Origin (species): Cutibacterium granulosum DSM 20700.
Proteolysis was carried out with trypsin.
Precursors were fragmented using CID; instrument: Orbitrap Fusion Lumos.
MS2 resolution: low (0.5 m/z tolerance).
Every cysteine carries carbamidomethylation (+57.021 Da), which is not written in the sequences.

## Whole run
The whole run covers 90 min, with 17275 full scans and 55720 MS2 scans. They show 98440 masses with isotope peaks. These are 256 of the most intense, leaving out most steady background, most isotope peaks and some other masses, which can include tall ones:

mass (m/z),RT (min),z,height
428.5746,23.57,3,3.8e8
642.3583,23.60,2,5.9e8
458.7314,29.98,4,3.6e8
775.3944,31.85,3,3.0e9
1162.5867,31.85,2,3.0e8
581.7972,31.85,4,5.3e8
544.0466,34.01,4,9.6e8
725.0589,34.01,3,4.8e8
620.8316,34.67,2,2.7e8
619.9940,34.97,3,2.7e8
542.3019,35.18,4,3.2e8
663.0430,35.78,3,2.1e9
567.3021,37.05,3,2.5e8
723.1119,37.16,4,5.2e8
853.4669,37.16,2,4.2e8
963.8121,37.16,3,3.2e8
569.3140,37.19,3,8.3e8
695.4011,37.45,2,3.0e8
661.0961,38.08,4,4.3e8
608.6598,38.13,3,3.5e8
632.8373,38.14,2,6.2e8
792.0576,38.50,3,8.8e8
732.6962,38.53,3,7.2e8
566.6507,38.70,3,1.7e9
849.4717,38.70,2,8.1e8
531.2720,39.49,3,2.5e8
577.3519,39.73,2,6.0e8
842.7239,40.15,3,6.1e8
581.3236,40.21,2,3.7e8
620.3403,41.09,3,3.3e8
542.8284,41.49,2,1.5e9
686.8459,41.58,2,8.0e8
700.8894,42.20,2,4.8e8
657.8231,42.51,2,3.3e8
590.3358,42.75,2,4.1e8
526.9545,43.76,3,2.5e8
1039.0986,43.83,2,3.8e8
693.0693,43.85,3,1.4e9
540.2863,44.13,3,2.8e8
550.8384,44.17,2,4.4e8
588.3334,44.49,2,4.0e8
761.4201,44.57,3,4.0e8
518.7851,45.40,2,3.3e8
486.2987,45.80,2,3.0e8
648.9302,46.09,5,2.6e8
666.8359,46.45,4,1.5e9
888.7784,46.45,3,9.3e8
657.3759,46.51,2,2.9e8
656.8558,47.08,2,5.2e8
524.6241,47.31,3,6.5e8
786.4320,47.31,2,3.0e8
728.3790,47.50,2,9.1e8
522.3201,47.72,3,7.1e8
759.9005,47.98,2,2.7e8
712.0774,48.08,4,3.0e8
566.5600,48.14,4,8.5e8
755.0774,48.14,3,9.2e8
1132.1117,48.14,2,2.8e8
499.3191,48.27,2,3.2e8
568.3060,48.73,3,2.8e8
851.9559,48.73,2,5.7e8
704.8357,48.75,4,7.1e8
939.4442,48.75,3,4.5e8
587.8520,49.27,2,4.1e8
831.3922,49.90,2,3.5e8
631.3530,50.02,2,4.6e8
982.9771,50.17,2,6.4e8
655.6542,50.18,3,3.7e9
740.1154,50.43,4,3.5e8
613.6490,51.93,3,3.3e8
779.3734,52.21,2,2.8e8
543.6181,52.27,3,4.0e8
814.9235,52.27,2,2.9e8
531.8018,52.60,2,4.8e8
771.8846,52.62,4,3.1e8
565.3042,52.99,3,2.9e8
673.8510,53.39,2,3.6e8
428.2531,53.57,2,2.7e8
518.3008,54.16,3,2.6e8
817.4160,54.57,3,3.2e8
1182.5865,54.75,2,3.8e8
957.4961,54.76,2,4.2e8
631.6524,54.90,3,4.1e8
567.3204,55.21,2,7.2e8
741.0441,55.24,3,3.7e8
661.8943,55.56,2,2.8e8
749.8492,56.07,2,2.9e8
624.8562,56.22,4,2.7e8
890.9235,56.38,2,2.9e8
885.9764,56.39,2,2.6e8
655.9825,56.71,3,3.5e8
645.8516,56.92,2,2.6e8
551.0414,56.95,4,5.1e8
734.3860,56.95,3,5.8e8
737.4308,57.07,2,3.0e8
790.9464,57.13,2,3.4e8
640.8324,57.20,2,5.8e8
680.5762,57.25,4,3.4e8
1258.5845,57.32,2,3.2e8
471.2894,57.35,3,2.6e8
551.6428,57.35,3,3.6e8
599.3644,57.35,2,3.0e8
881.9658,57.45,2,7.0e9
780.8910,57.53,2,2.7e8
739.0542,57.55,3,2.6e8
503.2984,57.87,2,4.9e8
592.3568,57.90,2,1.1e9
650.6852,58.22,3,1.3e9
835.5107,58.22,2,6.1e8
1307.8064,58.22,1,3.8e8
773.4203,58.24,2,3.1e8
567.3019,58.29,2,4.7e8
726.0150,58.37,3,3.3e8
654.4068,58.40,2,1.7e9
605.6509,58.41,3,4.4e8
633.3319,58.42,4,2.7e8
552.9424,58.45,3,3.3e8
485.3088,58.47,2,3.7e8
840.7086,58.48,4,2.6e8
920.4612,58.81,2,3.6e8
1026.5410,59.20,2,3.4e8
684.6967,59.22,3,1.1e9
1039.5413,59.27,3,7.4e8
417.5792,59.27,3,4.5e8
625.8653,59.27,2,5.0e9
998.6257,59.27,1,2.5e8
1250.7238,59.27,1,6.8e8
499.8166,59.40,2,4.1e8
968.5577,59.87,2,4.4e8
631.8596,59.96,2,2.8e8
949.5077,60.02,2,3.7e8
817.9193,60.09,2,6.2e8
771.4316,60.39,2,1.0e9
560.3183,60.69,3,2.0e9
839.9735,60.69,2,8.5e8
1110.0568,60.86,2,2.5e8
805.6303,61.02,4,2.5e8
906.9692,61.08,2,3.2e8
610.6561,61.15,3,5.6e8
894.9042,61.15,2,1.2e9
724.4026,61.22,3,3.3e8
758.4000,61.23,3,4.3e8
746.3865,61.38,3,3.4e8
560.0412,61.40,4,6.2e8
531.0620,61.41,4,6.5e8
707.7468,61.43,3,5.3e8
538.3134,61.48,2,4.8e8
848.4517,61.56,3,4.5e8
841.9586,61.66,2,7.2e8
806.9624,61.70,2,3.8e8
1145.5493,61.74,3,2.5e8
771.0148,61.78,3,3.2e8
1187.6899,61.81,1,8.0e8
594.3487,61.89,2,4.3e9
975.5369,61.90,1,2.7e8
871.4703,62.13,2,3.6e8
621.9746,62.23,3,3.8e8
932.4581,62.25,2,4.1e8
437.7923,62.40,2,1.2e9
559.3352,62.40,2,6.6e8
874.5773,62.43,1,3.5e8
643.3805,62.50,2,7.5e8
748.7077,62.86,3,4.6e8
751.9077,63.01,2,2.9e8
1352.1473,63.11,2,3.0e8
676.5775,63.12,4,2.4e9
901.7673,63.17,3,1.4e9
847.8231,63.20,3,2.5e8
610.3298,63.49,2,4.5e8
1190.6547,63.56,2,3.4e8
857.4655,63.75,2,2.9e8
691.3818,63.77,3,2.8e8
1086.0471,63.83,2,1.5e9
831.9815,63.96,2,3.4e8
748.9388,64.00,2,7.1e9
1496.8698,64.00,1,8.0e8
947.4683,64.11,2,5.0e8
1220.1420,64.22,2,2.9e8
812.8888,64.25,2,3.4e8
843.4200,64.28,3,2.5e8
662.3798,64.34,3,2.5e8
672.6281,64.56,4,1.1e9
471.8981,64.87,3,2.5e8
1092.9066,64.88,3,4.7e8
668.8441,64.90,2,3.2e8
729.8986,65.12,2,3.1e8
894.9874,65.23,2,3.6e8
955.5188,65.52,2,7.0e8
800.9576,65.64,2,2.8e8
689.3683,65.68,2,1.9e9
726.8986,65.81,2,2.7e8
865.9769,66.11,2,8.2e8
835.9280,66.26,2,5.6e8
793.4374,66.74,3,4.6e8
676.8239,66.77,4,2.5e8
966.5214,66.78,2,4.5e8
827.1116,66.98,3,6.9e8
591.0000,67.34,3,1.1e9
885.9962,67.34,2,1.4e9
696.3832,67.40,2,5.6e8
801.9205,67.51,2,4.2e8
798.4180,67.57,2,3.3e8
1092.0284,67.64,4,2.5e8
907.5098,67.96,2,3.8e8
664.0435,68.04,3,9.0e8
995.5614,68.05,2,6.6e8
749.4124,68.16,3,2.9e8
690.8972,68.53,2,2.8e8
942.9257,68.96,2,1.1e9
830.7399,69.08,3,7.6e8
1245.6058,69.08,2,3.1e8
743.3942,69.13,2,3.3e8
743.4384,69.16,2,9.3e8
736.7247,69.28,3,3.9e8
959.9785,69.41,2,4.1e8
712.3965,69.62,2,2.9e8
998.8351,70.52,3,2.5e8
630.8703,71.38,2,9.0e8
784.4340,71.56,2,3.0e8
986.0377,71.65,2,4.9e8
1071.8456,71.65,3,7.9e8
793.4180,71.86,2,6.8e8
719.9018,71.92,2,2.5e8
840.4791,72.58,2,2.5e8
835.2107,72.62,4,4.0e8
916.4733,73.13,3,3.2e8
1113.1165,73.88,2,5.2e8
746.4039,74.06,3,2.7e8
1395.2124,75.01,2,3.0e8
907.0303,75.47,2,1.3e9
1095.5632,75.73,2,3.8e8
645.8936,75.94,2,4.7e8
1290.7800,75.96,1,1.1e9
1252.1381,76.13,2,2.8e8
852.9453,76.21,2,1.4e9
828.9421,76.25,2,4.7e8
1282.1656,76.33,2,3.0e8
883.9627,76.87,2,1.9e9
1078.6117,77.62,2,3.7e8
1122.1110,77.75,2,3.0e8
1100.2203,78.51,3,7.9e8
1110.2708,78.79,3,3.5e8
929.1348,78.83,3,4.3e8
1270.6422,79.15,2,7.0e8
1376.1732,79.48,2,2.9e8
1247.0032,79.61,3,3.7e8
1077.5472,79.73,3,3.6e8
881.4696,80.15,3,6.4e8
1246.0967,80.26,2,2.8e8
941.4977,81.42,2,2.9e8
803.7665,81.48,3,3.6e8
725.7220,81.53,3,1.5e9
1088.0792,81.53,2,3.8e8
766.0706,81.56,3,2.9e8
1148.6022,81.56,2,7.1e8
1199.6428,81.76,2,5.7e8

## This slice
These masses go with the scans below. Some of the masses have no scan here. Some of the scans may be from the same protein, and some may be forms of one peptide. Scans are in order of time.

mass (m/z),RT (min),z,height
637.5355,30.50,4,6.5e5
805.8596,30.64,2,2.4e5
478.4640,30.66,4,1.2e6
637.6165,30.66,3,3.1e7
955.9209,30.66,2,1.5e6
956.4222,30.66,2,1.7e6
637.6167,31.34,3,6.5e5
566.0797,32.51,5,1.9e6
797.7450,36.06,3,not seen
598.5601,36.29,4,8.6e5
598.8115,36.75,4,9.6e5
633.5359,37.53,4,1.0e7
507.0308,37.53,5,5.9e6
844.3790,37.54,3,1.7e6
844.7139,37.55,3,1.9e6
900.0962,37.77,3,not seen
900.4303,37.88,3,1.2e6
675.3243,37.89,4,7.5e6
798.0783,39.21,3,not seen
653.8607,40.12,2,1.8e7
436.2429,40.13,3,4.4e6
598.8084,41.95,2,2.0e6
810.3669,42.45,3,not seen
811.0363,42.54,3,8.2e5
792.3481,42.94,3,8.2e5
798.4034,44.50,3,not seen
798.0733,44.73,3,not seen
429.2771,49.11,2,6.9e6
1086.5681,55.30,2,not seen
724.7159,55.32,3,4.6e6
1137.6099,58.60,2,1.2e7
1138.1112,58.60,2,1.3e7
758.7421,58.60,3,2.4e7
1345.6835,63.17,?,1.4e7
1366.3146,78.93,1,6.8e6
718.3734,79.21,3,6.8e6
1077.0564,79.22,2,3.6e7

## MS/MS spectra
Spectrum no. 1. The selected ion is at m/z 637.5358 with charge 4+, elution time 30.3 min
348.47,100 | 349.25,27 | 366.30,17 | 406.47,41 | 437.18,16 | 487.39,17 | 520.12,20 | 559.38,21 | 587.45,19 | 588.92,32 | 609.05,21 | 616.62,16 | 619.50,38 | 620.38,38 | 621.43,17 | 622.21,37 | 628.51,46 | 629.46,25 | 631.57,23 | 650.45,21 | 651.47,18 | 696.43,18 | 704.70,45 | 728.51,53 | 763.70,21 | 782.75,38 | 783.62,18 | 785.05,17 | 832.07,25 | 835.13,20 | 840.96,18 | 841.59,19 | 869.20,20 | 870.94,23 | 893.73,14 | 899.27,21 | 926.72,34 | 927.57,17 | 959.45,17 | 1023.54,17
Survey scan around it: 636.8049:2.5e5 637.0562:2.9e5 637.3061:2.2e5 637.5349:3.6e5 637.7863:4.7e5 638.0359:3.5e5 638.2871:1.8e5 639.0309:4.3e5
Peptide call: DSYAGHMGIEYM[Oxidation]HIDDHEVRR
Assignment confidence: low, 50%
Alternative assignments: DSYAGHM[Oxidation]GIEYMHIDDHEVRR - low, 45%
These differ only in where the modification sits.
What each peak is, assuming the first:
- b3, 366.30
- y6 2+, 406.47
- b4, 437.18
- y4, 559.38
- y9 2+, 588.92
- b6, 631.57
- y5, 696.43
- y17 3+, 704.70
- y19 3+, 782.75
- b15 2+, 869.20
- y14 2+, 893.73
- y7 or b16 2+, 926.72

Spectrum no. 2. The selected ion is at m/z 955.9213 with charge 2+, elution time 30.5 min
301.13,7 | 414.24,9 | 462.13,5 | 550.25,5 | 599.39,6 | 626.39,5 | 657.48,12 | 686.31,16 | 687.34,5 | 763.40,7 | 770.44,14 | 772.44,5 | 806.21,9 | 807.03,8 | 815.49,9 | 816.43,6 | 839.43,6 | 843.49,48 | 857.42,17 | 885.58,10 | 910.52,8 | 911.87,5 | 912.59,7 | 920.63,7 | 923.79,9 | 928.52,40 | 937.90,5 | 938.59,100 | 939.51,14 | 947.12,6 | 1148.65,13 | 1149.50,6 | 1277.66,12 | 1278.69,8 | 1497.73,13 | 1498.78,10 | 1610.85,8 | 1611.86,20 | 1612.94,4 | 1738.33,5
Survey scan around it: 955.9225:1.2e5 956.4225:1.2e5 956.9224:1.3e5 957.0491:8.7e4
Peptide call: YHLGYEGEFESHTGER
Assignment confidence: very high, 99%
What each peak is:
- b2, 301.13
- b3, 414.24
- y5, 599.39
- y6, 686.31
- y6 isotope, 687.34
- b6, 763.40
- y14 2+, 806.21
- y7, 815.49
- y7 isotope, 816.43
- prec-H2O 2+, 947.12
- y10, 1148.65
- y10 isotope, 1149.50
- y11, 1277.66
- y11 isotope, 1278.69
- y13, 1497.73
- y13 isotope, 1498.78
- y14, 1610.85

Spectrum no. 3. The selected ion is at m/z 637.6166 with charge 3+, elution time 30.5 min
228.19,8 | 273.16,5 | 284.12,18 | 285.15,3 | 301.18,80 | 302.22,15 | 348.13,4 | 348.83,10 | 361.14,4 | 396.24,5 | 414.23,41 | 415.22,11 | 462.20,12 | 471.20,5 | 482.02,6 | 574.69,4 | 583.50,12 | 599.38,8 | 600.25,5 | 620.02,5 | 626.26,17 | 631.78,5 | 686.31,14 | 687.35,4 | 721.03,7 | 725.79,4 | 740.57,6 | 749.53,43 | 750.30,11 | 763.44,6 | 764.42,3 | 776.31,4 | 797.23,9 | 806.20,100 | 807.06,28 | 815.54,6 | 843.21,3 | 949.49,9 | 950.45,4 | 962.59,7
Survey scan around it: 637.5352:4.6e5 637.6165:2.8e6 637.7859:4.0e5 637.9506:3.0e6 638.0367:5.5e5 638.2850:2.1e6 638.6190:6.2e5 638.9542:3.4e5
The same neutral mass as scan 2, at another charge and at about the same time. Shared peaks include that scan's b2, b3, b6, y5, y6, y7 and y14 2+.
Peptide call: YHLGYEGEFESHTGER
Assignment confidence: very high, 99%
What each peak is:
- a2, 273.16
- b2, 301.18
- y3, 361.14
- b3-H2O, 396.24
- b3, 414.23
- b3 isotope, 415.22
- y4, 462.20
- b4, 471.20
- y8 2+, 482.02
- y15 3+, 583.50
- y5, 599.38
- prec-H2O 3+, 631.78
- y6, 686.31
- y6 isotope, 687.35
- y12 2+, 721.03
- y13 2+, 749.53
- b6, 763.44
- b6 isotope, 764.42
- y14 2+, 806.20
- y7, 815.54
- b8, 949.49
- b8 isotope, 950.45
- y8, 962.59

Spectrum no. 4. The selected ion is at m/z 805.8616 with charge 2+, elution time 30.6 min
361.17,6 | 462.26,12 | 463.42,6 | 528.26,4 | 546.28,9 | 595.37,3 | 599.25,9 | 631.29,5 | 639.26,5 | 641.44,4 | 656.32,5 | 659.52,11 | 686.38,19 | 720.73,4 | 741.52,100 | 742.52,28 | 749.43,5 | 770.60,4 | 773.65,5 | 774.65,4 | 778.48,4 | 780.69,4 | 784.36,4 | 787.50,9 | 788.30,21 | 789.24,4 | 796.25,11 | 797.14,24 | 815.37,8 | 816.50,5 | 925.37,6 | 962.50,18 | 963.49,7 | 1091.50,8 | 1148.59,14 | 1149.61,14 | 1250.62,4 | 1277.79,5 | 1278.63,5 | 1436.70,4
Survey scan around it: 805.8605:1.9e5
Compared with scan 3, the neutral mass is about 300.12 Da lighter. The two peak together, so the shorter may have broken off the longer in the ion source. Shared peaks include that scan's y3, y4, y5, y6, y7, y8 and y13 2+.
Peptide call: LGYEGEFESHTGER
Assignment confidence: very high, 99%
What each peak is:
- y3, 361.17
- y4, 462.26
- y9 2+, 546.28
- y5, 599.25
- b6-H2O, 631.29
- y11 2+, 639.26
- y6, 686.38
- y13 2+, 749.43
- b7-H2O, 778.48
- b7, 796.25
- prec-H2O 2+, 797.14
- y7, 815.37
- y7 isotope, 816.50
- b8, 925.37
- y8, 962.50
- y8 isotope, 963.49
- y9, 1091.50
- y10, 1148.59
- b10, 1149.61
- b11, 1250.62
- b13, 1436.70

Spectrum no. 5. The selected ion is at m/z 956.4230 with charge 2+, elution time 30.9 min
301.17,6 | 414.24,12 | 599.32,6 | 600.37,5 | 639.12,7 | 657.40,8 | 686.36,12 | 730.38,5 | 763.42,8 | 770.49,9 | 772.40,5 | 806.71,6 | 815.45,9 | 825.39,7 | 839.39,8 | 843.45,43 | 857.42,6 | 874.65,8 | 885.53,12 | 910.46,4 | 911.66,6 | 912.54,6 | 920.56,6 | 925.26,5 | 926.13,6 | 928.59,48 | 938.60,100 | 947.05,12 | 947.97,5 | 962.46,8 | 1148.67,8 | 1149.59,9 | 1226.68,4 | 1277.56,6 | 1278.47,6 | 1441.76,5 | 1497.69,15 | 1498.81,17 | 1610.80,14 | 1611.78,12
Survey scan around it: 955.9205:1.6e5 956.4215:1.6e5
Peptide call: YHLGYEGEFESHTGER at M+1
Assignment confidence: very high, 99%
What each peak is:
- b2, 301.17
- b3, 414.24
- y5, 599.32
- y6, 686.36
- b6, 763.42
- y7, 815.45
- y15 2+, 874.65
- prec-H2O 2+, 947.05
- y8, 962.46
- y10, 1148.67
- y11, 1277.56
- y11 isotope, 1278.47
- y13, 1497.69
- y13 isotope, 1498.81
- y14, 1610.80
- y14 isotope, 1611.78

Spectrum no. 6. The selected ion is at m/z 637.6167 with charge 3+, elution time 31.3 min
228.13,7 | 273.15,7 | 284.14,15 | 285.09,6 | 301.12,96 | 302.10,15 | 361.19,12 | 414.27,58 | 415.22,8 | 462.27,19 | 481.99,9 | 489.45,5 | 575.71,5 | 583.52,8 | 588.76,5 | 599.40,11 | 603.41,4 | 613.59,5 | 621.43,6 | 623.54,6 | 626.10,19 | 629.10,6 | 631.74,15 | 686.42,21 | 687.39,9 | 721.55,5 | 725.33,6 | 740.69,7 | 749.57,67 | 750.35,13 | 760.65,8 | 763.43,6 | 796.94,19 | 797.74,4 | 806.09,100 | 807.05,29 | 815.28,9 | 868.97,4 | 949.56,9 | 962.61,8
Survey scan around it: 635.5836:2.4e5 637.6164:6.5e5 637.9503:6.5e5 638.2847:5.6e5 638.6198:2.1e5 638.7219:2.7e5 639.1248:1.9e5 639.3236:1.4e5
Same neutral mass as scan 2, at another charge. Shared peaks include scan 2's b2, b3, b6, y5, y6, y7 and y14 2+.
Peptide call: YHLGYEGEFESHTGER
Assignment confidence: very high, 99%
What each peak is:
- a2, 273.15
- b2, 301.12
- y3, 361.19
- b3, 414.27
- b3 isotope, 415.22
- y4, 462.27
- y8 2+, 481.99
- y15 3+, 583.52
- y5, 599.40
- b10 2+, 613.59
- prec-H2O 3+, 631.74
- y6, 686.42
- y6 isotope, 687.39
- b12 2+, 725.33
- y13 2+, 749.57
- b6, 763.43
- y14-H2O 2+, 796.94
- y14 2+, 806.09
- y7, 815.28
- b15 2+, 868.97
- b8, 949.56
- y8, 962.61

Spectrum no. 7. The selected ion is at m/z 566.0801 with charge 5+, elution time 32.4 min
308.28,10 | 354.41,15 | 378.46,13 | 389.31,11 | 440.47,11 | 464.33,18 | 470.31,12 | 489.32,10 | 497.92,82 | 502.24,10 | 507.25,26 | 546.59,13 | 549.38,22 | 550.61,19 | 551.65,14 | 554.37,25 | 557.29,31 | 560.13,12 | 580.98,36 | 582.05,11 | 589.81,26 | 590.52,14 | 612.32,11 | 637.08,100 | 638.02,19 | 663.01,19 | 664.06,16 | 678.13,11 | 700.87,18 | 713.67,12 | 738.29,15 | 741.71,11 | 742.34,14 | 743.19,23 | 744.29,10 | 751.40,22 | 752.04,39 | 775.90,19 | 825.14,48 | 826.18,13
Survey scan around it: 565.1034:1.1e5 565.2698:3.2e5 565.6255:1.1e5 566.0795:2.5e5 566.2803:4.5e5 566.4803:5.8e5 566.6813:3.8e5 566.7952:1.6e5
Peptide call: LRGHNEGDDPSFTQPHMYELINKK
Assignment confidence: very high, 99%
What each peak is:
- b6 2+, 354.41
- y3, 389.31
- b8 2+, 440.47
- b4, 464.33
- b9 2+, 497.92
- y4, 502.24
- b11 2+, 589.81
- y10 2+, 637.08
- y12 2+, 751.40
- y13 2+, 825.14

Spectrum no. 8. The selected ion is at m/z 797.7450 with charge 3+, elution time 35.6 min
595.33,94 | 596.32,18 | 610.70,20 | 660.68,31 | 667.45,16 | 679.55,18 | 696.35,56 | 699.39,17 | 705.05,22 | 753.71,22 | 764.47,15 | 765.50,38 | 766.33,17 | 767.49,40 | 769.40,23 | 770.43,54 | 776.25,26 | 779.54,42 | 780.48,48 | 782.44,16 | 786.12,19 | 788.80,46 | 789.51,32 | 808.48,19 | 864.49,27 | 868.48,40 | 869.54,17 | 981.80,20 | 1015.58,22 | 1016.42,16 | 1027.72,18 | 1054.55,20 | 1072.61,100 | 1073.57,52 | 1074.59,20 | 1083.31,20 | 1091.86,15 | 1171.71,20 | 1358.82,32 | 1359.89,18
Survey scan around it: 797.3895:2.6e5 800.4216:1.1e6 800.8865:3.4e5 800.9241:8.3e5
Peptide call: TGGTIHVVVNNQVGFTATPHEGR
Assignment confidence: very high, 99%
What each peak is:
- y5, 595.33
- y5 isotope, 596.32
- b12 2+, 610.70
- b13 2+, 660.68
- y6, 696.35
- y14 2+, 764.47
- b8, 765.50
- b8 isotope, 766.33
- y7, 767.49
- b9, 864.49
- y8, 868.48
- y8 isotope, 869.54
- y18 2+, 981.80
- y9, 1015.58
- y9 isotope, 1016.42
- y10-H2O, 1054.55
- y10, 1072.61
- y10 isotope, 1073.57
- y11, 1171.71
- b14-H2O, 1358.82
- b14-H2O isotope, 1359.89

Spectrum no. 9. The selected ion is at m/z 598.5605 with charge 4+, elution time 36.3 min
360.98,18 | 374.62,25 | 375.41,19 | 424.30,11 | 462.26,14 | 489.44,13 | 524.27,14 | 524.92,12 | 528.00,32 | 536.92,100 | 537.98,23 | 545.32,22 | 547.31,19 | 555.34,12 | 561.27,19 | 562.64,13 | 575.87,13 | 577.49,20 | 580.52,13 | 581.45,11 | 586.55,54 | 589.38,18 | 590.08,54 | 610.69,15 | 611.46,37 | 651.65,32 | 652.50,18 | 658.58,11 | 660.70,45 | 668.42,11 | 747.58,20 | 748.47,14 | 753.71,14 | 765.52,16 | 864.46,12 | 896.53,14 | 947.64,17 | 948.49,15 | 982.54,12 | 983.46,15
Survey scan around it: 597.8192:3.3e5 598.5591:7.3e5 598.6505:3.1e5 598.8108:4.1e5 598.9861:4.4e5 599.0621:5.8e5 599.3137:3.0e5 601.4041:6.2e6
The same neutral mass as scan 8, in a different charge state. Recurring here: scan 8's b8, b9, b12 2+ and b13 2+.
Peptide call: TGGTIHVVVNNQVGFTATPHEGR
Assignment confidence: high, 90%
What each peak is:
- y3, 360.98
- y10 2+, 536.92
- y11 2+, 586.55
- b12 2+, 610.69
- b13-H2O 2+, 651.65
- b13 2+, 660.70
- b8, 765.52
- b9, 864.46
- b19 2+, 947.64

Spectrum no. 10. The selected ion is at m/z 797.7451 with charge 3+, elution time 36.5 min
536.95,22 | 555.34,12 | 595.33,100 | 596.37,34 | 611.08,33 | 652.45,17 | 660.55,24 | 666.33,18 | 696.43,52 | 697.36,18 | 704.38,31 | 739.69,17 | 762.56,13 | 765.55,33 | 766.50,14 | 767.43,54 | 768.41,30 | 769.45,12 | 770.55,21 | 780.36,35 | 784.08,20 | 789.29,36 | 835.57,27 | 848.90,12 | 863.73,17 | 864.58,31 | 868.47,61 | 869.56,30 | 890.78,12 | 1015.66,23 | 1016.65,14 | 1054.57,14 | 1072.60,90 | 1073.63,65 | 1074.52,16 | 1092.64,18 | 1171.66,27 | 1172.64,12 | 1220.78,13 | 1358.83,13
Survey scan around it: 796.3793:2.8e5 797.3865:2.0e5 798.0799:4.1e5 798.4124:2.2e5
Same precursor as scan 8. The peaks in common include scan 8's b13 2+, y5, y6, y7, y8, y9, y10 and y11.
Peptide call: TGGTIHVVVNNQVGFTATPHEGR
Assignment confidence: very high, 99%
What each peak is:
- y10 2+, 536.95
- y5, 595.33
- y5 isotope, 596.37
- b12 2+, 611.08
- b13 2+, 660.55
- b7, 666.33
- y6, 696.43
- y6 isotope, 697.36
- b15 2+, 762.56
- b8, 765.55
- b8 isotope, 766.50
- y7, 767.43
- y7 isotope, 768.41
- b17 2+, 848.90
- y16 2+, 863.73
- b9, 864.58
- y8, 868.47
- y8 isotope, 869.56
- y9, 1015.66
- y9 isotope, 1016.65
- y10-H2O, 1054.57
- y10, 1072.60
- y10 isotope, 1073.63
- b11, 1092.64
- y11, 1171.66
- y11 isotope, 1172.64
- b12, 1220.78
- b14-H2O, 1358.83

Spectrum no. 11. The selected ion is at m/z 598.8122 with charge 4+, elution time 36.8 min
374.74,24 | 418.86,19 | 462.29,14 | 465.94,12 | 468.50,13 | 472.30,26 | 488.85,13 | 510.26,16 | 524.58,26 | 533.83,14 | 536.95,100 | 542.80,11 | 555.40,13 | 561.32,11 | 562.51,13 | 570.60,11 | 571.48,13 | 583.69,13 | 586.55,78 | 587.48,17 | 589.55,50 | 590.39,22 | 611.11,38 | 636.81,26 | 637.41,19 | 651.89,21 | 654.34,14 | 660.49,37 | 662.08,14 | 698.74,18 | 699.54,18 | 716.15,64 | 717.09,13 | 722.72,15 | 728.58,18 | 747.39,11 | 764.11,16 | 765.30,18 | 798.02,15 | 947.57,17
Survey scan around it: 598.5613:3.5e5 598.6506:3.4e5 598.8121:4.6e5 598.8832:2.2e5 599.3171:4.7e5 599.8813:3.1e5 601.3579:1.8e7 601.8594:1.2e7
Peptide call: TGGTIHVVVNNQVGFTATPHEGR at M+1
Assignment confidence: moderate, 75%
What each peak is:
- y10 2+, 536.95
- y11 2+, 586.55
- b12 2+, 611.11
- b13 2+, 660.49
- b8-H2O, 747.39
- b8, 765.30
- b19 2+, 947.57

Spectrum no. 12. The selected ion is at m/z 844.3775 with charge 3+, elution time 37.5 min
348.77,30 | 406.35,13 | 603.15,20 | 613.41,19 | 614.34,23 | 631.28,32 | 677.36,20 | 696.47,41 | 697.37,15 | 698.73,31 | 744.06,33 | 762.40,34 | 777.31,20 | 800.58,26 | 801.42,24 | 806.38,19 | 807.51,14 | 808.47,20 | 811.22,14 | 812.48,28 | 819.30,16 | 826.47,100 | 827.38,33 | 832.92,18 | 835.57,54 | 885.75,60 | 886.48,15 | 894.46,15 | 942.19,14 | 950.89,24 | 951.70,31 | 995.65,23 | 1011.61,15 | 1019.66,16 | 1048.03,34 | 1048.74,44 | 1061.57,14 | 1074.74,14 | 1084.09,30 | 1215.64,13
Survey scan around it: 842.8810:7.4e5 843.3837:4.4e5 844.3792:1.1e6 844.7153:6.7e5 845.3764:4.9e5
Peptide call: DSYAGHMGIEYMHIDDHEVRR
Assignment confidence: high, 90%
What each peak is:
- y5 2+, 348.77
- y6 2+, 406.35
- b6, 631.28
- y5, 696.47
- y5 isotope, 697.37
- b7, 762.40
- y19 3+, 777.31
- y12 2+, 800.58
- y20 3+, 806.38
- b8, 819.30
- y14 2+, 885.75
- y15-H2O 2+, 942.19
- y15 2+, 950.89
- y16 2+, 1019.66
- y17 2+, 1048.03
- b10, 1061.57
- y18-H2O 2+, 1074.74

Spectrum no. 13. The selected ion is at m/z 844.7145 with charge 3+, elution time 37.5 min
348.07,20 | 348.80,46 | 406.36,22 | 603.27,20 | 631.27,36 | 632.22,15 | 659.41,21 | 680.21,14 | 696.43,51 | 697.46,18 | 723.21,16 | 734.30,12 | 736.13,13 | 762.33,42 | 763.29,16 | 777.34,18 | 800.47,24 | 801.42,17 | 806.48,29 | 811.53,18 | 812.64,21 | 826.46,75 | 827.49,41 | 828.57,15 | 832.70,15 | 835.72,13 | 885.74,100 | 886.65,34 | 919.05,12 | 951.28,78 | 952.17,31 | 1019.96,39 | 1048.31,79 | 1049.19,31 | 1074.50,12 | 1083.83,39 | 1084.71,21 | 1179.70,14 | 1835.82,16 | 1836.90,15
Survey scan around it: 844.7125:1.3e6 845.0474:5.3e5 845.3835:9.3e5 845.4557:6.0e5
Peptide call: DSYAGHMGIEYMHIDDHEVRR at M+1
Assignment confidence: high, 90%
What each peak is:
- b3-H2O, 348.07
- y5 2+, 348.80
- y6 2+, 406.36
- a6, 603.27
- b6, 631.27
- b6 isotope, 632.22
- y16 3+, 680.21
- y5, 696.43
- y5 isotope, 697.46
- a7 or b19 3+, 734.30
- y11 2+, 736.13
- b7, 762.33
- b7 isotope, 763.29
- y19 3+, 777.34
- y12 2+, 800.47
- y20 3+, 806.48
- y6, 811.53
- y14 2+, 885.74
- y15 2+, 951.28
- y16 2+, 1019.96
- y17 2+, 1048.31
- y18-H2O 2+, 1074.50
- y18 2+, 1083.83
- b16, 1835.82
- b16 isotope, 1836.90

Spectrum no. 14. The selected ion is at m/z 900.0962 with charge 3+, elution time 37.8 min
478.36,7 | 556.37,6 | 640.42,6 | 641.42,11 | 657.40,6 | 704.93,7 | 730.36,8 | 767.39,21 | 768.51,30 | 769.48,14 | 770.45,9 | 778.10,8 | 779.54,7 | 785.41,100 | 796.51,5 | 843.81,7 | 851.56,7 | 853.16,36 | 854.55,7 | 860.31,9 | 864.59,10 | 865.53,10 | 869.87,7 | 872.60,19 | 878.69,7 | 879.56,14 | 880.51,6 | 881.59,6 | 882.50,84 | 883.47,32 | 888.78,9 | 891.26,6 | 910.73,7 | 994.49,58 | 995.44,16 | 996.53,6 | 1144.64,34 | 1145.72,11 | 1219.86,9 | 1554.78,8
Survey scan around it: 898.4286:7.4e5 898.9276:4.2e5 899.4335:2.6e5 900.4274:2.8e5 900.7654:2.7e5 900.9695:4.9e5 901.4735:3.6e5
Peptide call: LRGHNEGDDPSFTQPHMYELINK
Assignment confidence: high, 90%
What each peak is:
- b13-H2O 2+, 704.93
- b14 2+, 778.10
- y6, 779.54
- y14 2+, 853.16
- b8, 879.56
- b8 isotope, 880.51
- b9, 994.49
- b9 isotope, 995.44
- y9, 1144.64
- y9 isotope, 1145.72
- b21 2+, 1219.86
- b14, 1554.78

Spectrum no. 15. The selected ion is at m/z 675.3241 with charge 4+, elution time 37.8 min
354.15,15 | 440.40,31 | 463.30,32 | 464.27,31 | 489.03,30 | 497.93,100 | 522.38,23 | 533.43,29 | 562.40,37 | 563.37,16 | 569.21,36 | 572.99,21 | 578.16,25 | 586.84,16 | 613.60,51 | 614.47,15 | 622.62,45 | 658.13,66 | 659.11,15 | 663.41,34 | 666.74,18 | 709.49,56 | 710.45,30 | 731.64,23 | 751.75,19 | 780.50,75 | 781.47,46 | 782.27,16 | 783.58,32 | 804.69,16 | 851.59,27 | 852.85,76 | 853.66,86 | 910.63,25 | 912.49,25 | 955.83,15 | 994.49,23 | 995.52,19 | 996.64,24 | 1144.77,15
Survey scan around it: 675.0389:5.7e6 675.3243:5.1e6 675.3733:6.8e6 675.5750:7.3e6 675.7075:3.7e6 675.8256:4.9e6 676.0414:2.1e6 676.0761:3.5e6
Same neutral mass as scan 14, in a different charge state and at about the same time. Shared peaks include scan 14's b9, y9 and y14 2+.
Peptide call: LRGHNEGDDPSFTQPHMYELINK
Assignment confidence: high, 90%
What each peak is:
- b6 2+, 354.15
- b8 2+, 440.40
- b9 2+, 497.93
- y14 3+, 569.21
- y9 2+, 572.99
- b5, 578.16
- b12 2+, 663.41
- y13 2+, 804.69
- y14 2+, 852.85
- y15 2+ or y7, 910.63
- b9, 994.49
- y17 2+, 996.64
- y9, 1144.77

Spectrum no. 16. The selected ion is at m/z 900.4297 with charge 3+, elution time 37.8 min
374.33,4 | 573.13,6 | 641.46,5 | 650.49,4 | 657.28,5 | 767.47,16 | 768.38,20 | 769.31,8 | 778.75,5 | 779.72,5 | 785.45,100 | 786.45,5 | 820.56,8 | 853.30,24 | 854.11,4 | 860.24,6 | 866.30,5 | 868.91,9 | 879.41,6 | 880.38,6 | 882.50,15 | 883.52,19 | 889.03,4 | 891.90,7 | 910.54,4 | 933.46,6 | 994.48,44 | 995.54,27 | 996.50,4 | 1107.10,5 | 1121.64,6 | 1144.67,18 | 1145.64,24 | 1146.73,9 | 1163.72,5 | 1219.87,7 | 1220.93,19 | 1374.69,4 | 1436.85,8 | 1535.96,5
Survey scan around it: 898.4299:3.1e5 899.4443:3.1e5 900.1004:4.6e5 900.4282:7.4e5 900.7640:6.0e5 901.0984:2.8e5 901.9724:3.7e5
Peptide call: LRGHNEGDDPSFTQPHMYELINK at M+1
Assignment confidence: low, 50%
Alternative assignments: LRGHNEGDDPSFTQ[Deamidated]PHMYELINK - very low, 25%; LRGHN[Deamidated]EGDDPSFTQPHMYELINK - very low, 10%
What each peak is, assuming the first:
- y3, 374.33
- y9 2+, 573.13
- y20-H2O 3+, 785.45
- y14 2+, 853.30
- b8, 879.41
- b9, 994.48
- b9 isotope, 995.54
- y9, 1144.67
- b21 2+, 1219.87

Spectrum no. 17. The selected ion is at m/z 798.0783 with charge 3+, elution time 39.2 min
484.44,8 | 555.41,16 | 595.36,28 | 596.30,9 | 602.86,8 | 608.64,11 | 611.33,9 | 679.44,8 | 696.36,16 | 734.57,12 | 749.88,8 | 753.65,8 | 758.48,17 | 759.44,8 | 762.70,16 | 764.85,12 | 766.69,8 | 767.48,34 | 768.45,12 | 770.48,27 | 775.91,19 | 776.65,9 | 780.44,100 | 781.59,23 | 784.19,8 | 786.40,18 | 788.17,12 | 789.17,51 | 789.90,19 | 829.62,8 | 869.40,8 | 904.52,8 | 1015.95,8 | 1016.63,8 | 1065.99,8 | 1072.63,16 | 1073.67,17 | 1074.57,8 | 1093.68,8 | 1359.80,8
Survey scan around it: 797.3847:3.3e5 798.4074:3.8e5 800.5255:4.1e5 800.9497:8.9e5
Peptide call: TGGTIHVVVNN[Deamidated]QVGFTATPHEGR
Assignment confidence: very low, 35%
Alternative assignments: TGGTIHVVVN[Deamidated]NQVGFTATPHEGR - very low, 20%; TGGTIHVVVNNQVGFTATPHEGR at M+1 - very low, 20%; TGGTIHVVVNNQ[Deamidated]VGFTATPHEGR - very low, 10%
What each peak is, assuming the first:
- y5, 595.36
- y5 isotope, 596.30
- b12 2+, 611.33
- y6-NH3, 679.44
- y6, 696.36
- y14 2+ or y22 3+, 764.85
- y7, 767.48
- y7 isotope, 768.45
- y17-H2O 2+, 904.52
- b20 2+, 1016.63
- y10, 1072.63
- b11, 1093.68
- b14-H2O, 1359.80

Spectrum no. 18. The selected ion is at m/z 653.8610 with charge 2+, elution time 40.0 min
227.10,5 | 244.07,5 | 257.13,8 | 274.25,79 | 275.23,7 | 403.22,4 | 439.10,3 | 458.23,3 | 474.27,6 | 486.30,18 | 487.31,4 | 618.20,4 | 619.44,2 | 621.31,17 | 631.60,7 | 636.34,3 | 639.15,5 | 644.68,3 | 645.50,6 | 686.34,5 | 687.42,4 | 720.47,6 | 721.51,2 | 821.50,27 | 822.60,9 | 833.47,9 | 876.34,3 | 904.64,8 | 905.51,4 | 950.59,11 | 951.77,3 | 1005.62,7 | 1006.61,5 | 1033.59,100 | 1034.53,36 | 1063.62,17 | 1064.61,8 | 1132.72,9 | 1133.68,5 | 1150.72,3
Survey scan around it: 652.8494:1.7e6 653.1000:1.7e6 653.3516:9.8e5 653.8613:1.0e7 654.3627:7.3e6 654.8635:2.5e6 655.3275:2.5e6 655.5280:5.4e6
Peptide call: SRLETVFAEVR
Assignment confidence: very high, 99%
What each peak is:
- b2-NH3, 227.10
- b2, 244.07
- y2-NH3, 257.13
- y2, 274.25
- y3, 403.22
- a4, 458.23
- y4, 474.27
- b4, 486.30
- b4 isotope, 487.31
- y5, 621.31
- b6, 686.34
- y6, 720.47
- y6 isotope, 721.51
- y7, 821.50
- y7 isotope, 822.60
- b7, 833.47
- b8, 904.64
- b8 isotope, 905.51
- y8, 950.59
- y8 isotope, 951.77
- a9, 1005.62
- b9, 1033.59
- b9 isotope, 1034.53
- y9, 1063.62
- y9 isotope, 1064.61
- b10, 1132.72
- b10 isotope, 1133.68

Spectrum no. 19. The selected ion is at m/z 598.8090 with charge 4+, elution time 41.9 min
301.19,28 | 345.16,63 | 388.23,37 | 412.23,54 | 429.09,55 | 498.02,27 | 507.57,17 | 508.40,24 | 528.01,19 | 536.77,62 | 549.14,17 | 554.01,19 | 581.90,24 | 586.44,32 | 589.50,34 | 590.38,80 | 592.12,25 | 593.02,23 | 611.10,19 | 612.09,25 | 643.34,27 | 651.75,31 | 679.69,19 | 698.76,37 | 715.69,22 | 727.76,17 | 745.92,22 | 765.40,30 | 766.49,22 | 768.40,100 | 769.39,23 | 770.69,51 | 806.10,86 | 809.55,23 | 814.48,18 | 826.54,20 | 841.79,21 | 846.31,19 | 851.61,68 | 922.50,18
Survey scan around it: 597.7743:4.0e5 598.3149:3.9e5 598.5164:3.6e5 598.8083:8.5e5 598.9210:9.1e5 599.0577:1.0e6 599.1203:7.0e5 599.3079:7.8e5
Peptide call: TGGTIHVVVN[Deamidated]NQVGFTATPHEGR
Assignment confidence: very low, 20%
Alternative assignments: TGGTIHVVVNN[Deamidated]QVGFTATPHEGR - very low, 15%; TGGTIHVVVNNQ[Deamidated]VGFTATPHEGR - very low, 15%; TGGTIHVVVNNQVGFTATPHEGR at M+1 - very low, 5%
What each peak is, assuming the first:
- b5-H2O, 412.23
- y4, 498.02
- y9 2+, 508.40
- y10 2+, 536.77
- y11 2+, 586.44
- b8, 765.40
- y15 2+, 814.48

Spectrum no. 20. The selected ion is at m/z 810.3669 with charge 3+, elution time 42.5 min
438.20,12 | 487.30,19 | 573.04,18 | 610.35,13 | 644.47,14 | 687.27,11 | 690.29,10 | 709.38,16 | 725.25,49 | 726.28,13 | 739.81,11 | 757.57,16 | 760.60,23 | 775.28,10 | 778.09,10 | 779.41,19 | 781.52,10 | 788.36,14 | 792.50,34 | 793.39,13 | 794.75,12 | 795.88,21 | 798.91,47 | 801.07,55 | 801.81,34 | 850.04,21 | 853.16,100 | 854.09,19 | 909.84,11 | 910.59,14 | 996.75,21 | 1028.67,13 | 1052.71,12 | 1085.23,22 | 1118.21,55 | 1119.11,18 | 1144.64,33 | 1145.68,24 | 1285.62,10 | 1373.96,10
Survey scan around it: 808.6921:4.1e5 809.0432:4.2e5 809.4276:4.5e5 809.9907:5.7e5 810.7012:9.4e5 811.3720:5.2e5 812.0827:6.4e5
Compared with scan 14, this peptide measures about 269.19 Da lighter. Recurring here: that scan's y6, y9 and y14 2+. Shifted by that mass, divided by the ion's charge: scan 14's b8 to 610.35 (b6 here), b9 to 725.25 (b7 here), b14 to 1285.62 (b12 here), b21 2+ to 1085.23 (b19 2+ here).
Peptide call: GHNEGDDPSFTQPHMYELINK
Assignment confidence: very high, 99%
What each peak is:
- b4, 438.20
- y4, 487.30
- y9 2+, 573.04
- b6, 610.35
- y11 2+, 687.27
- b7, 725.25
- b7 isotope, 726.28
- b14 2+, 760.60
- y6, 779.41
- y14 2+, 853.16
- y15 2+ or y7, 910.59
- y17 2+, 996.75
- b18 2+, 1028.67
- b19 2+, 1085.23
- y19 2+, 1118.21
- y9, 1144.64
- y9 isotope, 1145.68
- b12, 1285.62

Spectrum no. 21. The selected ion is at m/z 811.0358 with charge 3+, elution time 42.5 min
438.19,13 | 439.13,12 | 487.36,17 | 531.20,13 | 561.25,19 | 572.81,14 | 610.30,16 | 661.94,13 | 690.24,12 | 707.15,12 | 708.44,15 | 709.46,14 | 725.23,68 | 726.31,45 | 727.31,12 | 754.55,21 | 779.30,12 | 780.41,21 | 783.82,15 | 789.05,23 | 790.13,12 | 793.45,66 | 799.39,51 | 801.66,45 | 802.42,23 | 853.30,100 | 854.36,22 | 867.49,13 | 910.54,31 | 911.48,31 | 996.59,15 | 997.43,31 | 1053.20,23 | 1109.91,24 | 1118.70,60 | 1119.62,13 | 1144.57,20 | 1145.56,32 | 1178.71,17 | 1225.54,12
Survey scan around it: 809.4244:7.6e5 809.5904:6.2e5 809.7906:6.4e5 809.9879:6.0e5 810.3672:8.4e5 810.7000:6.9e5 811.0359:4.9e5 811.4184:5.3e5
Peptide call: GHNEGDDPSFTQPHMYELINK at M+2
Assignment confidence: moderate, 80%
What each peak is:
- b4, 438.19
- y4, 487.36
- y9 2+, 572.81
- b6, 610.30
- b7, 725.23
- y14 2+, 853.30
- y7, 910.54
- y17 2+, 996.59
- y9, 1144.57

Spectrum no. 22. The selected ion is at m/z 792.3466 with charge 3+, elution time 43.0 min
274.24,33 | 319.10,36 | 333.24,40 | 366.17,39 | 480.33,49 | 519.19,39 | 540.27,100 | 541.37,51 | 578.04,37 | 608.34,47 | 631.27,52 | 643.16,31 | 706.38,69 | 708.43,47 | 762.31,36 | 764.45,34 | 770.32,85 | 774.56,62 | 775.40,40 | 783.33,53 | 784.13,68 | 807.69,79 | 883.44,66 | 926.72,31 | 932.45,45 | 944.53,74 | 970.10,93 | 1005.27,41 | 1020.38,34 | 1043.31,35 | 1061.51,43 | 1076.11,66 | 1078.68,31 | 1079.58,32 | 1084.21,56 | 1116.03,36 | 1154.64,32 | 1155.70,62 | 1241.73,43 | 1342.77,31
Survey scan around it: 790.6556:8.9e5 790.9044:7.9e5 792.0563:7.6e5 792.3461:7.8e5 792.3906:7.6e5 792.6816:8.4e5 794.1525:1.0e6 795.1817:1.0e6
Relative to scan 12, this peptide measures about 156.09 Da lighter. The peaks in common include that scan's b6, b7 and b10. Shifted by that mass, divided by the ion's charge: scan 12's y5 to 540.27 (y4 here), y14 2+ to 807.69 (y13 2+ here), y17 2+ to 970.10 (y16 2+ here).
Peptide call: DSYAGHMGIEYMHIDDHEVR
Assignment confidence: very high, 99%
What each peak is:
- y2, 274.24
- b3, 366.17
- y4, 540.27
- b6, 631.27
- b7, 762.31
- y6, 770.32
- y13 2+, 807.69
- y7, 883.44
- b9, 932.45
- y16 2+, 970.10
- y17 2+, 1005.27
- y8, 1020.38
- b10, 1061.51

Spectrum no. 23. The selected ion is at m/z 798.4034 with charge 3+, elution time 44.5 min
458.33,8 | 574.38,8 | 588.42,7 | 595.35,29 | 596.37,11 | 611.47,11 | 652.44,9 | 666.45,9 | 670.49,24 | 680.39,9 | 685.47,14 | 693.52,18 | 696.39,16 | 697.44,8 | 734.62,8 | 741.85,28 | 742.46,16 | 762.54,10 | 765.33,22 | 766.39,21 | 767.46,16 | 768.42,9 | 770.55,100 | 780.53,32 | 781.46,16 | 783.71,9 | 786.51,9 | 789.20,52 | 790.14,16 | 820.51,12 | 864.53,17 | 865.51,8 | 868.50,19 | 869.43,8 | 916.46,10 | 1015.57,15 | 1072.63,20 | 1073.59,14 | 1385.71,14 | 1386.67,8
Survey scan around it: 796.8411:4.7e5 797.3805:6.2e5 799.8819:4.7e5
Peptide call: TGGTIHVVVNN[Deamidated]QVGFTATPHEGR at M+1
Assignment confidence: low, 40%
Alternative assignments: TGGTIHVVVNNQ[Deamidated]VGFTATPHEGR at M+1 - very low, 10%; TGGTIHVVVN[Deamidated]N[Deamidated]QVGFTATPHEGR - very low, 10%; TGGTIHVVVNN[Deamidated]Q[Deamidated]VGFTATPHEGR - very low, 10%
What each peak is, assuming the first:
- y5, 595.35
- y5 isotope, 596.37
- b12 2+, 611.47
- b7, 666.45
- b14-H2O 2+, 680.39
- y6, 696.39
- y6 isotope, 697.44
- y14 2+ or b8, 765.33
- y7, 767.46
- y7 isotope, 768.42
- b9, 864.53
- b9 isotope, 865.51
- y8, 868.50
- y8 isotope, 869.43
- y9, 1015.57
- y10, 1072.63
- y10 isotope, 1073.59

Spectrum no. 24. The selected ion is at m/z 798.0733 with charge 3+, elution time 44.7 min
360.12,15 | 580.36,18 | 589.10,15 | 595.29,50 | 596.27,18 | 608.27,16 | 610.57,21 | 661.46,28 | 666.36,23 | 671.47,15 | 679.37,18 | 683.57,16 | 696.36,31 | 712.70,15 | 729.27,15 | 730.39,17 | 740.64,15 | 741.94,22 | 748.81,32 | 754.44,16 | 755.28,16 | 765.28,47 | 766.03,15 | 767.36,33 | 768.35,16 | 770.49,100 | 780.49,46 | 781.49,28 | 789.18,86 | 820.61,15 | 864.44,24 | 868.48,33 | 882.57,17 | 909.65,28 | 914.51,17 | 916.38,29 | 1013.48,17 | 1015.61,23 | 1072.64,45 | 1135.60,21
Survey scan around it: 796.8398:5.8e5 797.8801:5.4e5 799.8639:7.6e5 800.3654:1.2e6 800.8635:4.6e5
Peptide call: TGGTIHVVVNN[Deamidated]QVGFTATPHEGR
Assignment confidence: low, 40%
Alternative assignments: TGGTIHVVVN[Deamidated]NQVGFTATPHEGR - very low, 20%; TGGTIHVVVNNQ[Deamidated]VGFTATPHEGR - very low, 20%
These differ only in where the modification sits.
What each peak is, assuming the first:
- y5, 595.29
- y5 isotope, 596.27
- b7, 666.36
- y6-NH3, 679.37
- y6, 696.36
- b8 or y14 2+, 765.28
- y7, 767.36
- y7 isotope, 768.35
- b9, 864.44
- y8, 868.48
- y9, 1015.61
- y10, 1072.64

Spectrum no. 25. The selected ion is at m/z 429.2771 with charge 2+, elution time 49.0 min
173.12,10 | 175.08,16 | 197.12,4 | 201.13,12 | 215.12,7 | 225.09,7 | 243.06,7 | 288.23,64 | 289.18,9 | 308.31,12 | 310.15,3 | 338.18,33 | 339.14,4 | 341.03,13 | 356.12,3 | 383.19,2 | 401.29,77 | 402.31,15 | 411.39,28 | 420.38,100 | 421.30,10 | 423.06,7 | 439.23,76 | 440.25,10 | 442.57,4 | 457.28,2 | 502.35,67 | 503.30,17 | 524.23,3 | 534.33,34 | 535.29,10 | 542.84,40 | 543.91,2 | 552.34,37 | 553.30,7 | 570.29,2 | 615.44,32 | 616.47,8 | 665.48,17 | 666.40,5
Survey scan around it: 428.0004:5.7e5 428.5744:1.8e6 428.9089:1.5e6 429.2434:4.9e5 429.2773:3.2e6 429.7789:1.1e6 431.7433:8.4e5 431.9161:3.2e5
Peptide call: EILTILR
Assignment confidence: very high, 99%
What each peak is:
- y1, 175.08
- a2, 215.12
- b2-H2O, 225.09
- b2, 243.06
- y2, 288.23
- y5 2+, 308.31
- b3-H2O, 338.18
- y3-H2O, 383.19
- y3, 401.29
- y3 isotope, 402.31
- prec-H2O 2+, 420.38
- b4-H2O, 439.23
- b4-H2O isotope, 440.25
- b4, 457.28
- y4, 502.35
- y4 isotope, 503.30
- b5-H2O, 552.34
- b5-H2O isotope, 553.30
- b5, 570.29
- y5, 615.44
- y5 isotope, 616.47
- b6-H2O, 665.48
- b6-H2O isotope, 666.40

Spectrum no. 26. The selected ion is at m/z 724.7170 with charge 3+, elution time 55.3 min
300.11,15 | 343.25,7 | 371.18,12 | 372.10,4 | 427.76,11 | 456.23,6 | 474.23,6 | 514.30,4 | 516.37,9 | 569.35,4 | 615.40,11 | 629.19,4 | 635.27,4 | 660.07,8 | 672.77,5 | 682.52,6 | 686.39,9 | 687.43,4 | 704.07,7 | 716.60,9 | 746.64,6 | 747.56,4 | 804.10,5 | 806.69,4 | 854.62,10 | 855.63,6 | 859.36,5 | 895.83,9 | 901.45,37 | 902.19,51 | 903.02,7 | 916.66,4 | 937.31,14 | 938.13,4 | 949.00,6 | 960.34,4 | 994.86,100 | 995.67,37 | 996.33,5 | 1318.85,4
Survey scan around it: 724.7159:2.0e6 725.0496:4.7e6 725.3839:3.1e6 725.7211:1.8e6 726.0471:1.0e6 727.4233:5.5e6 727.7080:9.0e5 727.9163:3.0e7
Peptide call: AIDAPVIHVN[Deamidated]GDDPAAVVQAAK
Assignment confidence: moderate, 80%
What each peak is:
- b3, 300.11
- b4, 371.18
- b4 isotope, 372.10
- y9 2+, 427.76
- y5 or b10 2+, 516.37
- y6, 615.40
- b13 2+, 660.07
- y7, 686.39
- y7 isotope, 687.43
- y9, 854.62
- y9 isotope, 855.63
- y18 2+, 901.45
- b9, 916.66
- y19 2+, 937.31
- y20 2+, 994.86

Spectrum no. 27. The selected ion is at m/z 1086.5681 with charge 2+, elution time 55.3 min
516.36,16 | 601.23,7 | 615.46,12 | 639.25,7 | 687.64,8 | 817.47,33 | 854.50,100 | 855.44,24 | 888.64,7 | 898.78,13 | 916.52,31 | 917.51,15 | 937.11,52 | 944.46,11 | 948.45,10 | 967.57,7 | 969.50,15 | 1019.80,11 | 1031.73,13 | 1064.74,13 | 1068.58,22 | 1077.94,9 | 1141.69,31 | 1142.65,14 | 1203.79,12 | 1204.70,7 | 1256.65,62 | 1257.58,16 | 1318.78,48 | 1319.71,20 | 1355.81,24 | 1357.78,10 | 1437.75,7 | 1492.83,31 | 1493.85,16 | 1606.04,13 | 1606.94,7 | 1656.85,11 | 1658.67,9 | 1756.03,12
Peptide call: AIDAPVIHVN[Deamidated]GDDPAAVVQAAK
Assignment confidence: very high, 98%
What each peak is:
- y5, 516.36
- y6, 615.46
- b8, 817.47
- y9, 854.50
- y9 isotope, 855.44
- a9, 888.64
- b9-H2O, 898.78
- b9, 916.52
- b9 isotope, 917.51
- y19 2+, 937.11
- y10, 969.50
- b10, 1031.73
- prec-H2O 2+, 1077.94
- y12, 1141.69
- y12 isotope, 1142.65
- b12, 1203.79
- b12 isotope, 1204.70
- y13, 1256.65
- y13 isotope, 1257.58
- b13, 1318.78
- b13 isotope, 1319.71
- y14, 1355.81
- y15, 1492.83
- y15 isotope, 1493.85
- y16, 1606.04
- y16 isotope, 1606.94
- b17, 1656.85
- b18, 1756.03

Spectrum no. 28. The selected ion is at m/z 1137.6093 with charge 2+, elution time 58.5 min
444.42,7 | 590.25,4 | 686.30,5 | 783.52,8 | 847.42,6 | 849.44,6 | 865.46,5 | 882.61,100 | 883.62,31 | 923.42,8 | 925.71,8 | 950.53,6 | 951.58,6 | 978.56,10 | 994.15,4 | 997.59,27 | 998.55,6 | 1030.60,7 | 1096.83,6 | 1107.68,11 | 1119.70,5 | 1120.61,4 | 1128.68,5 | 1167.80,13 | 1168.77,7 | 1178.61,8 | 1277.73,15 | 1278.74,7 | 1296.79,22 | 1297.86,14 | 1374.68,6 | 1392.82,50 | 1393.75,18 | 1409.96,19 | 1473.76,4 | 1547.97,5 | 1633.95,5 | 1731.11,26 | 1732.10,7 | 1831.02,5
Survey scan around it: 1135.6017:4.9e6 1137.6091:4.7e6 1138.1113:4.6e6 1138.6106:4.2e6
Peptide call: TSVAANPSHLEAVDPVLEGIVR
Assignment confidence: very high, 99%
What each peak is:
- y4, 444.42
- b9-H2O, 847.42
- b9, 865.46
- y8, 882.61
- y8 isotope, 883.62
- y17 2+, 923.42
- a10, 950.53
- b10, 978.56
- y19 2+, 994.15
- y9, 997.59
- y9 isotope, 998.55
- y10, 1096.83
- b11, 1107.68
- prec-H2O 2+, 1128.68
- y11, 1167.80
- y11 isotope, 1168.77
- b12, 1178.61
- b13, 1277.73
- y12, 1296.79
- y12 isotope, 1297.86
- b14-H2O, 1374.68
- b14, 1392.82
- b14 isotope, 1393.75
- y13, 1409.96
- y15, 1633.95
- y16, 1731.11
- y16 isotope, 1732.10
- b18, 1831.02

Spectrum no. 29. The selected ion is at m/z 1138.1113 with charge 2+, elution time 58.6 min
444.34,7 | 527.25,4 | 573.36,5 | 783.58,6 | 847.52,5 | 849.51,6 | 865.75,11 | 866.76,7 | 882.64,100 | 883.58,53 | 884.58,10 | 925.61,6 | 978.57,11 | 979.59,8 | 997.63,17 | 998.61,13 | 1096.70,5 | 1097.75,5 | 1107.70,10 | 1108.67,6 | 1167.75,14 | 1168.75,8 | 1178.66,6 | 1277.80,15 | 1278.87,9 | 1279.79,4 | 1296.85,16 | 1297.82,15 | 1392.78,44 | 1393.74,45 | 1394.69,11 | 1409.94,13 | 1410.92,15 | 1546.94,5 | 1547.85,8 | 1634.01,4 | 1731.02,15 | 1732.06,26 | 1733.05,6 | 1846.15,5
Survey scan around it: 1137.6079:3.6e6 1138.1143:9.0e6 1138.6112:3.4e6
Peptide call: TSVAANPSHLEAVDPVLEGIVR at M+1
Assignment confidence: very high, 99%
What each peak is:
- y4, 444.34
- b6-NH3, 527.25
- y5, 573.36
- b9-H2O, 847.52
- y8, 882.64
- y8 isotope, 883.58
- b10, 978.57
- y9, 997.63
- y9 isotope, 998.61
- y10, 1096.70
- b11, 1107.70
- b11 isotope, 1108.67
- y11, 1167.75
- y11 isotope, 1168.75
- b12, 1178.66
- b13, 1277.80
- b13 isotope, 1278.87
- y12, 1296.85
- y12 isotope, 1297.82
- b14, 1392.78
- b14 isotope, 1393.74
- y13, 1409.94
- y14, 1546.94
- y15, 1634.01
- y16, 1731.02

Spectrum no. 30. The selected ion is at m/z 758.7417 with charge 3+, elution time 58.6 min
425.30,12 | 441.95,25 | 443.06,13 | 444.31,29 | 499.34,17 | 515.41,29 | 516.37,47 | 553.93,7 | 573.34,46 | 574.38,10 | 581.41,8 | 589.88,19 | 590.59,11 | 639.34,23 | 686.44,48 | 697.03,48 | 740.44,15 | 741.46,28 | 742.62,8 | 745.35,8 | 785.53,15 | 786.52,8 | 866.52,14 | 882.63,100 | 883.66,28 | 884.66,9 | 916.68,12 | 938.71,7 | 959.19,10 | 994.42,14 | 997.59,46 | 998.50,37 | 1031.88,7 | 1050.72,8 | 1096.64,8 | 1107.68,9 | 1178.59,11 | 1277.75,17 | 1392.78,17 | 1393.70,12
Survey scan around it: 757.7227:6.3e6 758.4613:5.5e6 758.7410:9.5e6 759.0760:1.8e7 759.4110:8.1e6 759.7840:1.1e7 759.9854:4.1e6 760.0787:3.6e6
Same neutral mass as scan 28, at another charge and at about the same time. Recurring here: scan 28's b11, b12, b13, y4, y8, y9, y10 and y19 2+.
Peptide call: TSVAANPSHLEAVDPVLEGIVR
Assignment confidence: high, 90%
What each peak is:
- y8 2+, 441.95
- y4, 444.31
- y9 2+, 499.34
- y14 3+, 516.37
- y5, 573.34
- y5 isotope, 574.38
- b12 2+, 589.88
- b13 2+, 639.34
- y6, 686.44
- b14 2+, 697.03
- b15 2+, 745.35
- y7, 785.53
- y7 isotope, 786.52
- y8, 882.63
- y8 isotope, 883.66
- y19 2+, 994.42
- y9, 997.59
- y9 isotope, 998.50
- b21 2+, 1050.72
- y10, 1096.64
- b11, 1107.68
- b12, 1178.59
- b13, 1277.75
- b14 or y13-NH3, 1392.78

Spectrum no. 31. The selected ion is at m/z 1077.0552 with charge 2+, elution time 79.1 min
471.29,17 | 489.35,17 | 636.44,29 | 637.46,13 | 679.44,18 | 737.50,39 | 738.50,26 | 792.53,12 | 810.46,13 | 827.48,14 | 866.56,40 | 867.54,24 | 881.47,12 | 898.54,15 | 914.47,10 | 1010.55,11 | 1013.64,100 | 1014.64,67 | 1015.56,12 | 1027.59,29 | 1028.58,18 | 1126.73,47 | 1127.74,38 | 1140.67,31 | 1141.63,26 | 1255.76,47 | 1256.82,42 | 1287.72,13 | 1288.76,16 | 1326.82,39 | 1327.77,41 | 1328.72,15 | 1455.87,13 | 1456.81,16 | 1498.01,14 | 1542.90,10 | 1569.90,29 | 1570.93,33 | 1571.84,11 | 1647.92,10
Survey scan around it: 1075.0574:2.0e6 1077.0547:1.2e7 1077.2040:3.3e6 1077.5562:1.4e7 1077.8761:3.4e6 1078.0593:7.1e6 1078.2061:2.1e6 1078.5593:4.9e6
Peptide call: ILDELNEAEIFETFLQTK
Assignment confidence: very high, 99%
What each peak is:
- b4, 471.29
- y4, 489.35
- y5, 636.44
- y5 isotope, 637.46
- y6, 737.50
- b7-NH3, 810.46
- b7, 827.48
- y7, 866.56
- y7 isotope, 867.54
- b8-NH3, 881.47
- b8, 898.54
- b9-NH3, 1010.55
- y8, 1013.64
- y8 isotope, 1014.64
- b9, 1027.59
- b9 isotope, 1028.58
- y9, 1126.73
- y9 isotope, 1127.74
- b10, 1140.67
- b10 isotope, 1141.63
- y10, 1255.76
- y10 isotope, 1256.82
- b11, 1287.72
- y11, 1326.82
- y12, 1455.87
- y13, 1569.90
- y13 isotope, 1570.93
- b14-NH3, 1647.92

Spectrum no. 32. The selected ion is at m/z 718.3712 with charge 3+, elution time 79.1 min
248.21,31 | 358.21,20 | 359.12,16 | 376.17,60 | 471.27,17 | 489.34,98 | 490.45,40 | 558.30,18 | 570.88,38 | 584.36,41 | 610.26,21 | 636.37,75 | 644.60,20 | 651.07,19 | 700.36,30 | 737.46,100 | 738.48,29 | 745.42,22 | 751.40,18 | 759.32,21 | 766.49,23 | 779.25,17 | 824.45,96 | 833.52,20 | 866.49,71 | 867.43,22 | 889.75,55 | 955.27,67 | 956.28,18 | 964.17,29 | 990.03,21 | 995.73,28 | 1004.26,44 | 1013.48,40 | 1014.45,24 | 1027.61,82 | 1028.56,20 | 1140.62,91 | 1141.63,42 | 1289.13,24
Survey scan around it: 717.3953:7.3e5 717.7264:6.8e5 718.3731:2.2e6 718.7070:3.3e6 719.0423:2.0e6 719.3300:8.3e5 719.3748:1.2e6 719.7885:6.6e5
Same neutral mass as scan 31, at another charge and at about the same time. Shared peaks include that scan's b4, b9, b10, y4, y5, y6, y7 and y8.
Peptide call: ILDELNEAEIFETFLQTK
Assignment confidence: very high, 99%
What each peak is:
- y2, 248.21
- y3-H2O, 358.21
- y3, 376.17
- b4, 471.27
- y4, 489.34
- y4 isotope, 490.45
- b10 2+, 570.88
- b5, 584.36
- y5, 636.37
- b11 2+, 644.60
- y6, 737.46
- y6 isotope, 738.48
- b13 2+, 759.32
- y7, 866.49
- y7 isotope, 867.43
- b15 2+, 889.75
- y16 2+, 964.17
- b17 2+, 1004.26
- y8, 1013.48
- y8 isotope, 1014.45
- b9, 1027.61
- b9 isotope, 1028.56
- b10, 1140.62
- b10 isotope, 1141.63

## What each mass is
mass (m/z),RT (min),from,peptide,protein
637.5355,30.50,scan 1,DSYAGHMGIEYM[Oxidation]HIDDHEVRR (site uncertain),kgd
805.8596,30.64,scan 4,LGYEGEFESHTGER,kgd
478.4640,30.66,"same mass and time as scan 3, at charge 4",YHLGYEGEFESHTGER,kgd
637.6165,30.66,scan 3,YHLGYEGEFESHTGER,kgd
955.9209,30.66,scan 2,YHLGYEGEFESHTGER,kgd
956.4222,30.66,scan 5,YHLGYEGEFESHTGER at M+1,kgd
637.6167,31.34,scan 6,YHLGYEGEFESHTGER,kgd
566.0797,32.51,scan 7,LRGHNEGDDPSFTQPHMYELINKK,kgd
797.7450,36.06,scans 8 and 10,TGGTIHVVVNNQVGFTATPHEGR,kgd
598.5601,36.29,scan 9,TGGTIHVVVNNQVGFTATPHEGR,kgd
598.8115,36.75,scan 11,TGGTIHVVVNNQVGFTATPHEGR at M+1 (uncertain),"kgd, if the peptide is right"
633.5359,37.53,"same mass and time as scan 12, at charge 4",DSYAGHMGIEYMHIDDHEVRR,kgd
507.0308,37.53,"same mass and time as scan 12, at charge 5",DSYAGHMGIEYMHIDDHEVRR,kgd
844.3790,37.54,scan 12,DSYAGHMGIEYMHIDDHEVRR,kgd
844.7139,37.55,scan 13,DSYAGHMGIEYMHIDDHEVRR at M+1,kgd
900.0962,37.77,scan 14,LRGHNEGDDPSFTQPHMYELINK,kgd
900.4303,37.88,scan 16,LRGHNEGDDPSFTQPHMYELINK at M+1 (only a guess),"kgd, if the peptide is right"
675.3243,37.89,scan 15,LRGHNEGDDPSFTQPHMYELINK,kgd
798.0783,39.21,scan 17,TGGTIHVVVNN[Deamidated]QVGFTATPHEGR (modification uncertain),kgd
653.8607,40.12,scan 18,SRLETVFAEVR,kgd
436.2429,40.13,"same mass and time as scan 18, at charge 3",SRLETVFAEVR,kgd
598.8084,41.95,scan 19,TGGTIHVVVN[Deamidated]NQVGFTATPHEGR (only a guess),"kgd, if the peptide is right"
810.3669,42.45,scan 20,GHNEGDDPSFTQPHMYELINK,kgd
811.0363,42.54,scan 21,GHNEGDDPSFTQPHMYELINK at M+2 (uncertain),"kgd, if the peptide is right"
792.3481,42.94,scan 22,DSYAGHMGIEYMHIDDHEVR,kgd
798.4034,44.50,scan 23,TGGTIHVVVNN[Deamidated]QVGFTATPHEGR at M+1 (only a guess),"kgd, if the peptide is right"
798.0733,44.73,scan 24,TGGTIHVVVNN[Deamidated]QVGFTATPHEGR (site uncertain),kgd
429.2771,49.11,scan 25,EILTILR,kgd
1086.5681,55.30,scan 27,AIDAPVIHVN[Deamidated]GDDPAAVVQAAK,kgd
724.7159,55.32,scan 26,AIDAPVIHVN[Deamidated]GDDPAAVVQAAK (uncertain),"kgd, if the peptide is right"
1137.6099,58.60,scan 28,TSVAANPSHLEAVDPVLEGIVR,kgd
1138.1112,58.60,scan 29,TSVAANPSHLEAVDPVLEGIVR at M+1,kgd
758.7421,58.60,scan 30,TSVAANPSHLEAVDPVLEGIVR,kgd
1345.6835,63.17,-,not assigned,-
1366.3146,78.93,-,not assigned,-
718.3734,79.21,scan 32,ILDELNEAEIFETFLQTK,kgd
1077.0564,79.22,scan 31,ILDELNEAEIFETFLQTK,kgd

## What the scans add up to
- Scans 1, 2, 3, 4, 5, 6, 7, 8, 9, 10, 12, 13, 14, 15, 17, 18, 20, 22, 24, 25, 27, 28, 29, 30, 31 and 32: 13 peptides of Alpha-ketoglutarate decarboxylase (kgd, A0A9X5LU15). These scans cover residues 474-501, 522-539, 618-633, 636-657, 702-724, 735-756, 778-801 and 832-842 of its 1259 residues. Scans 11, 16, 19, 21, 23 and 26 may belong here too.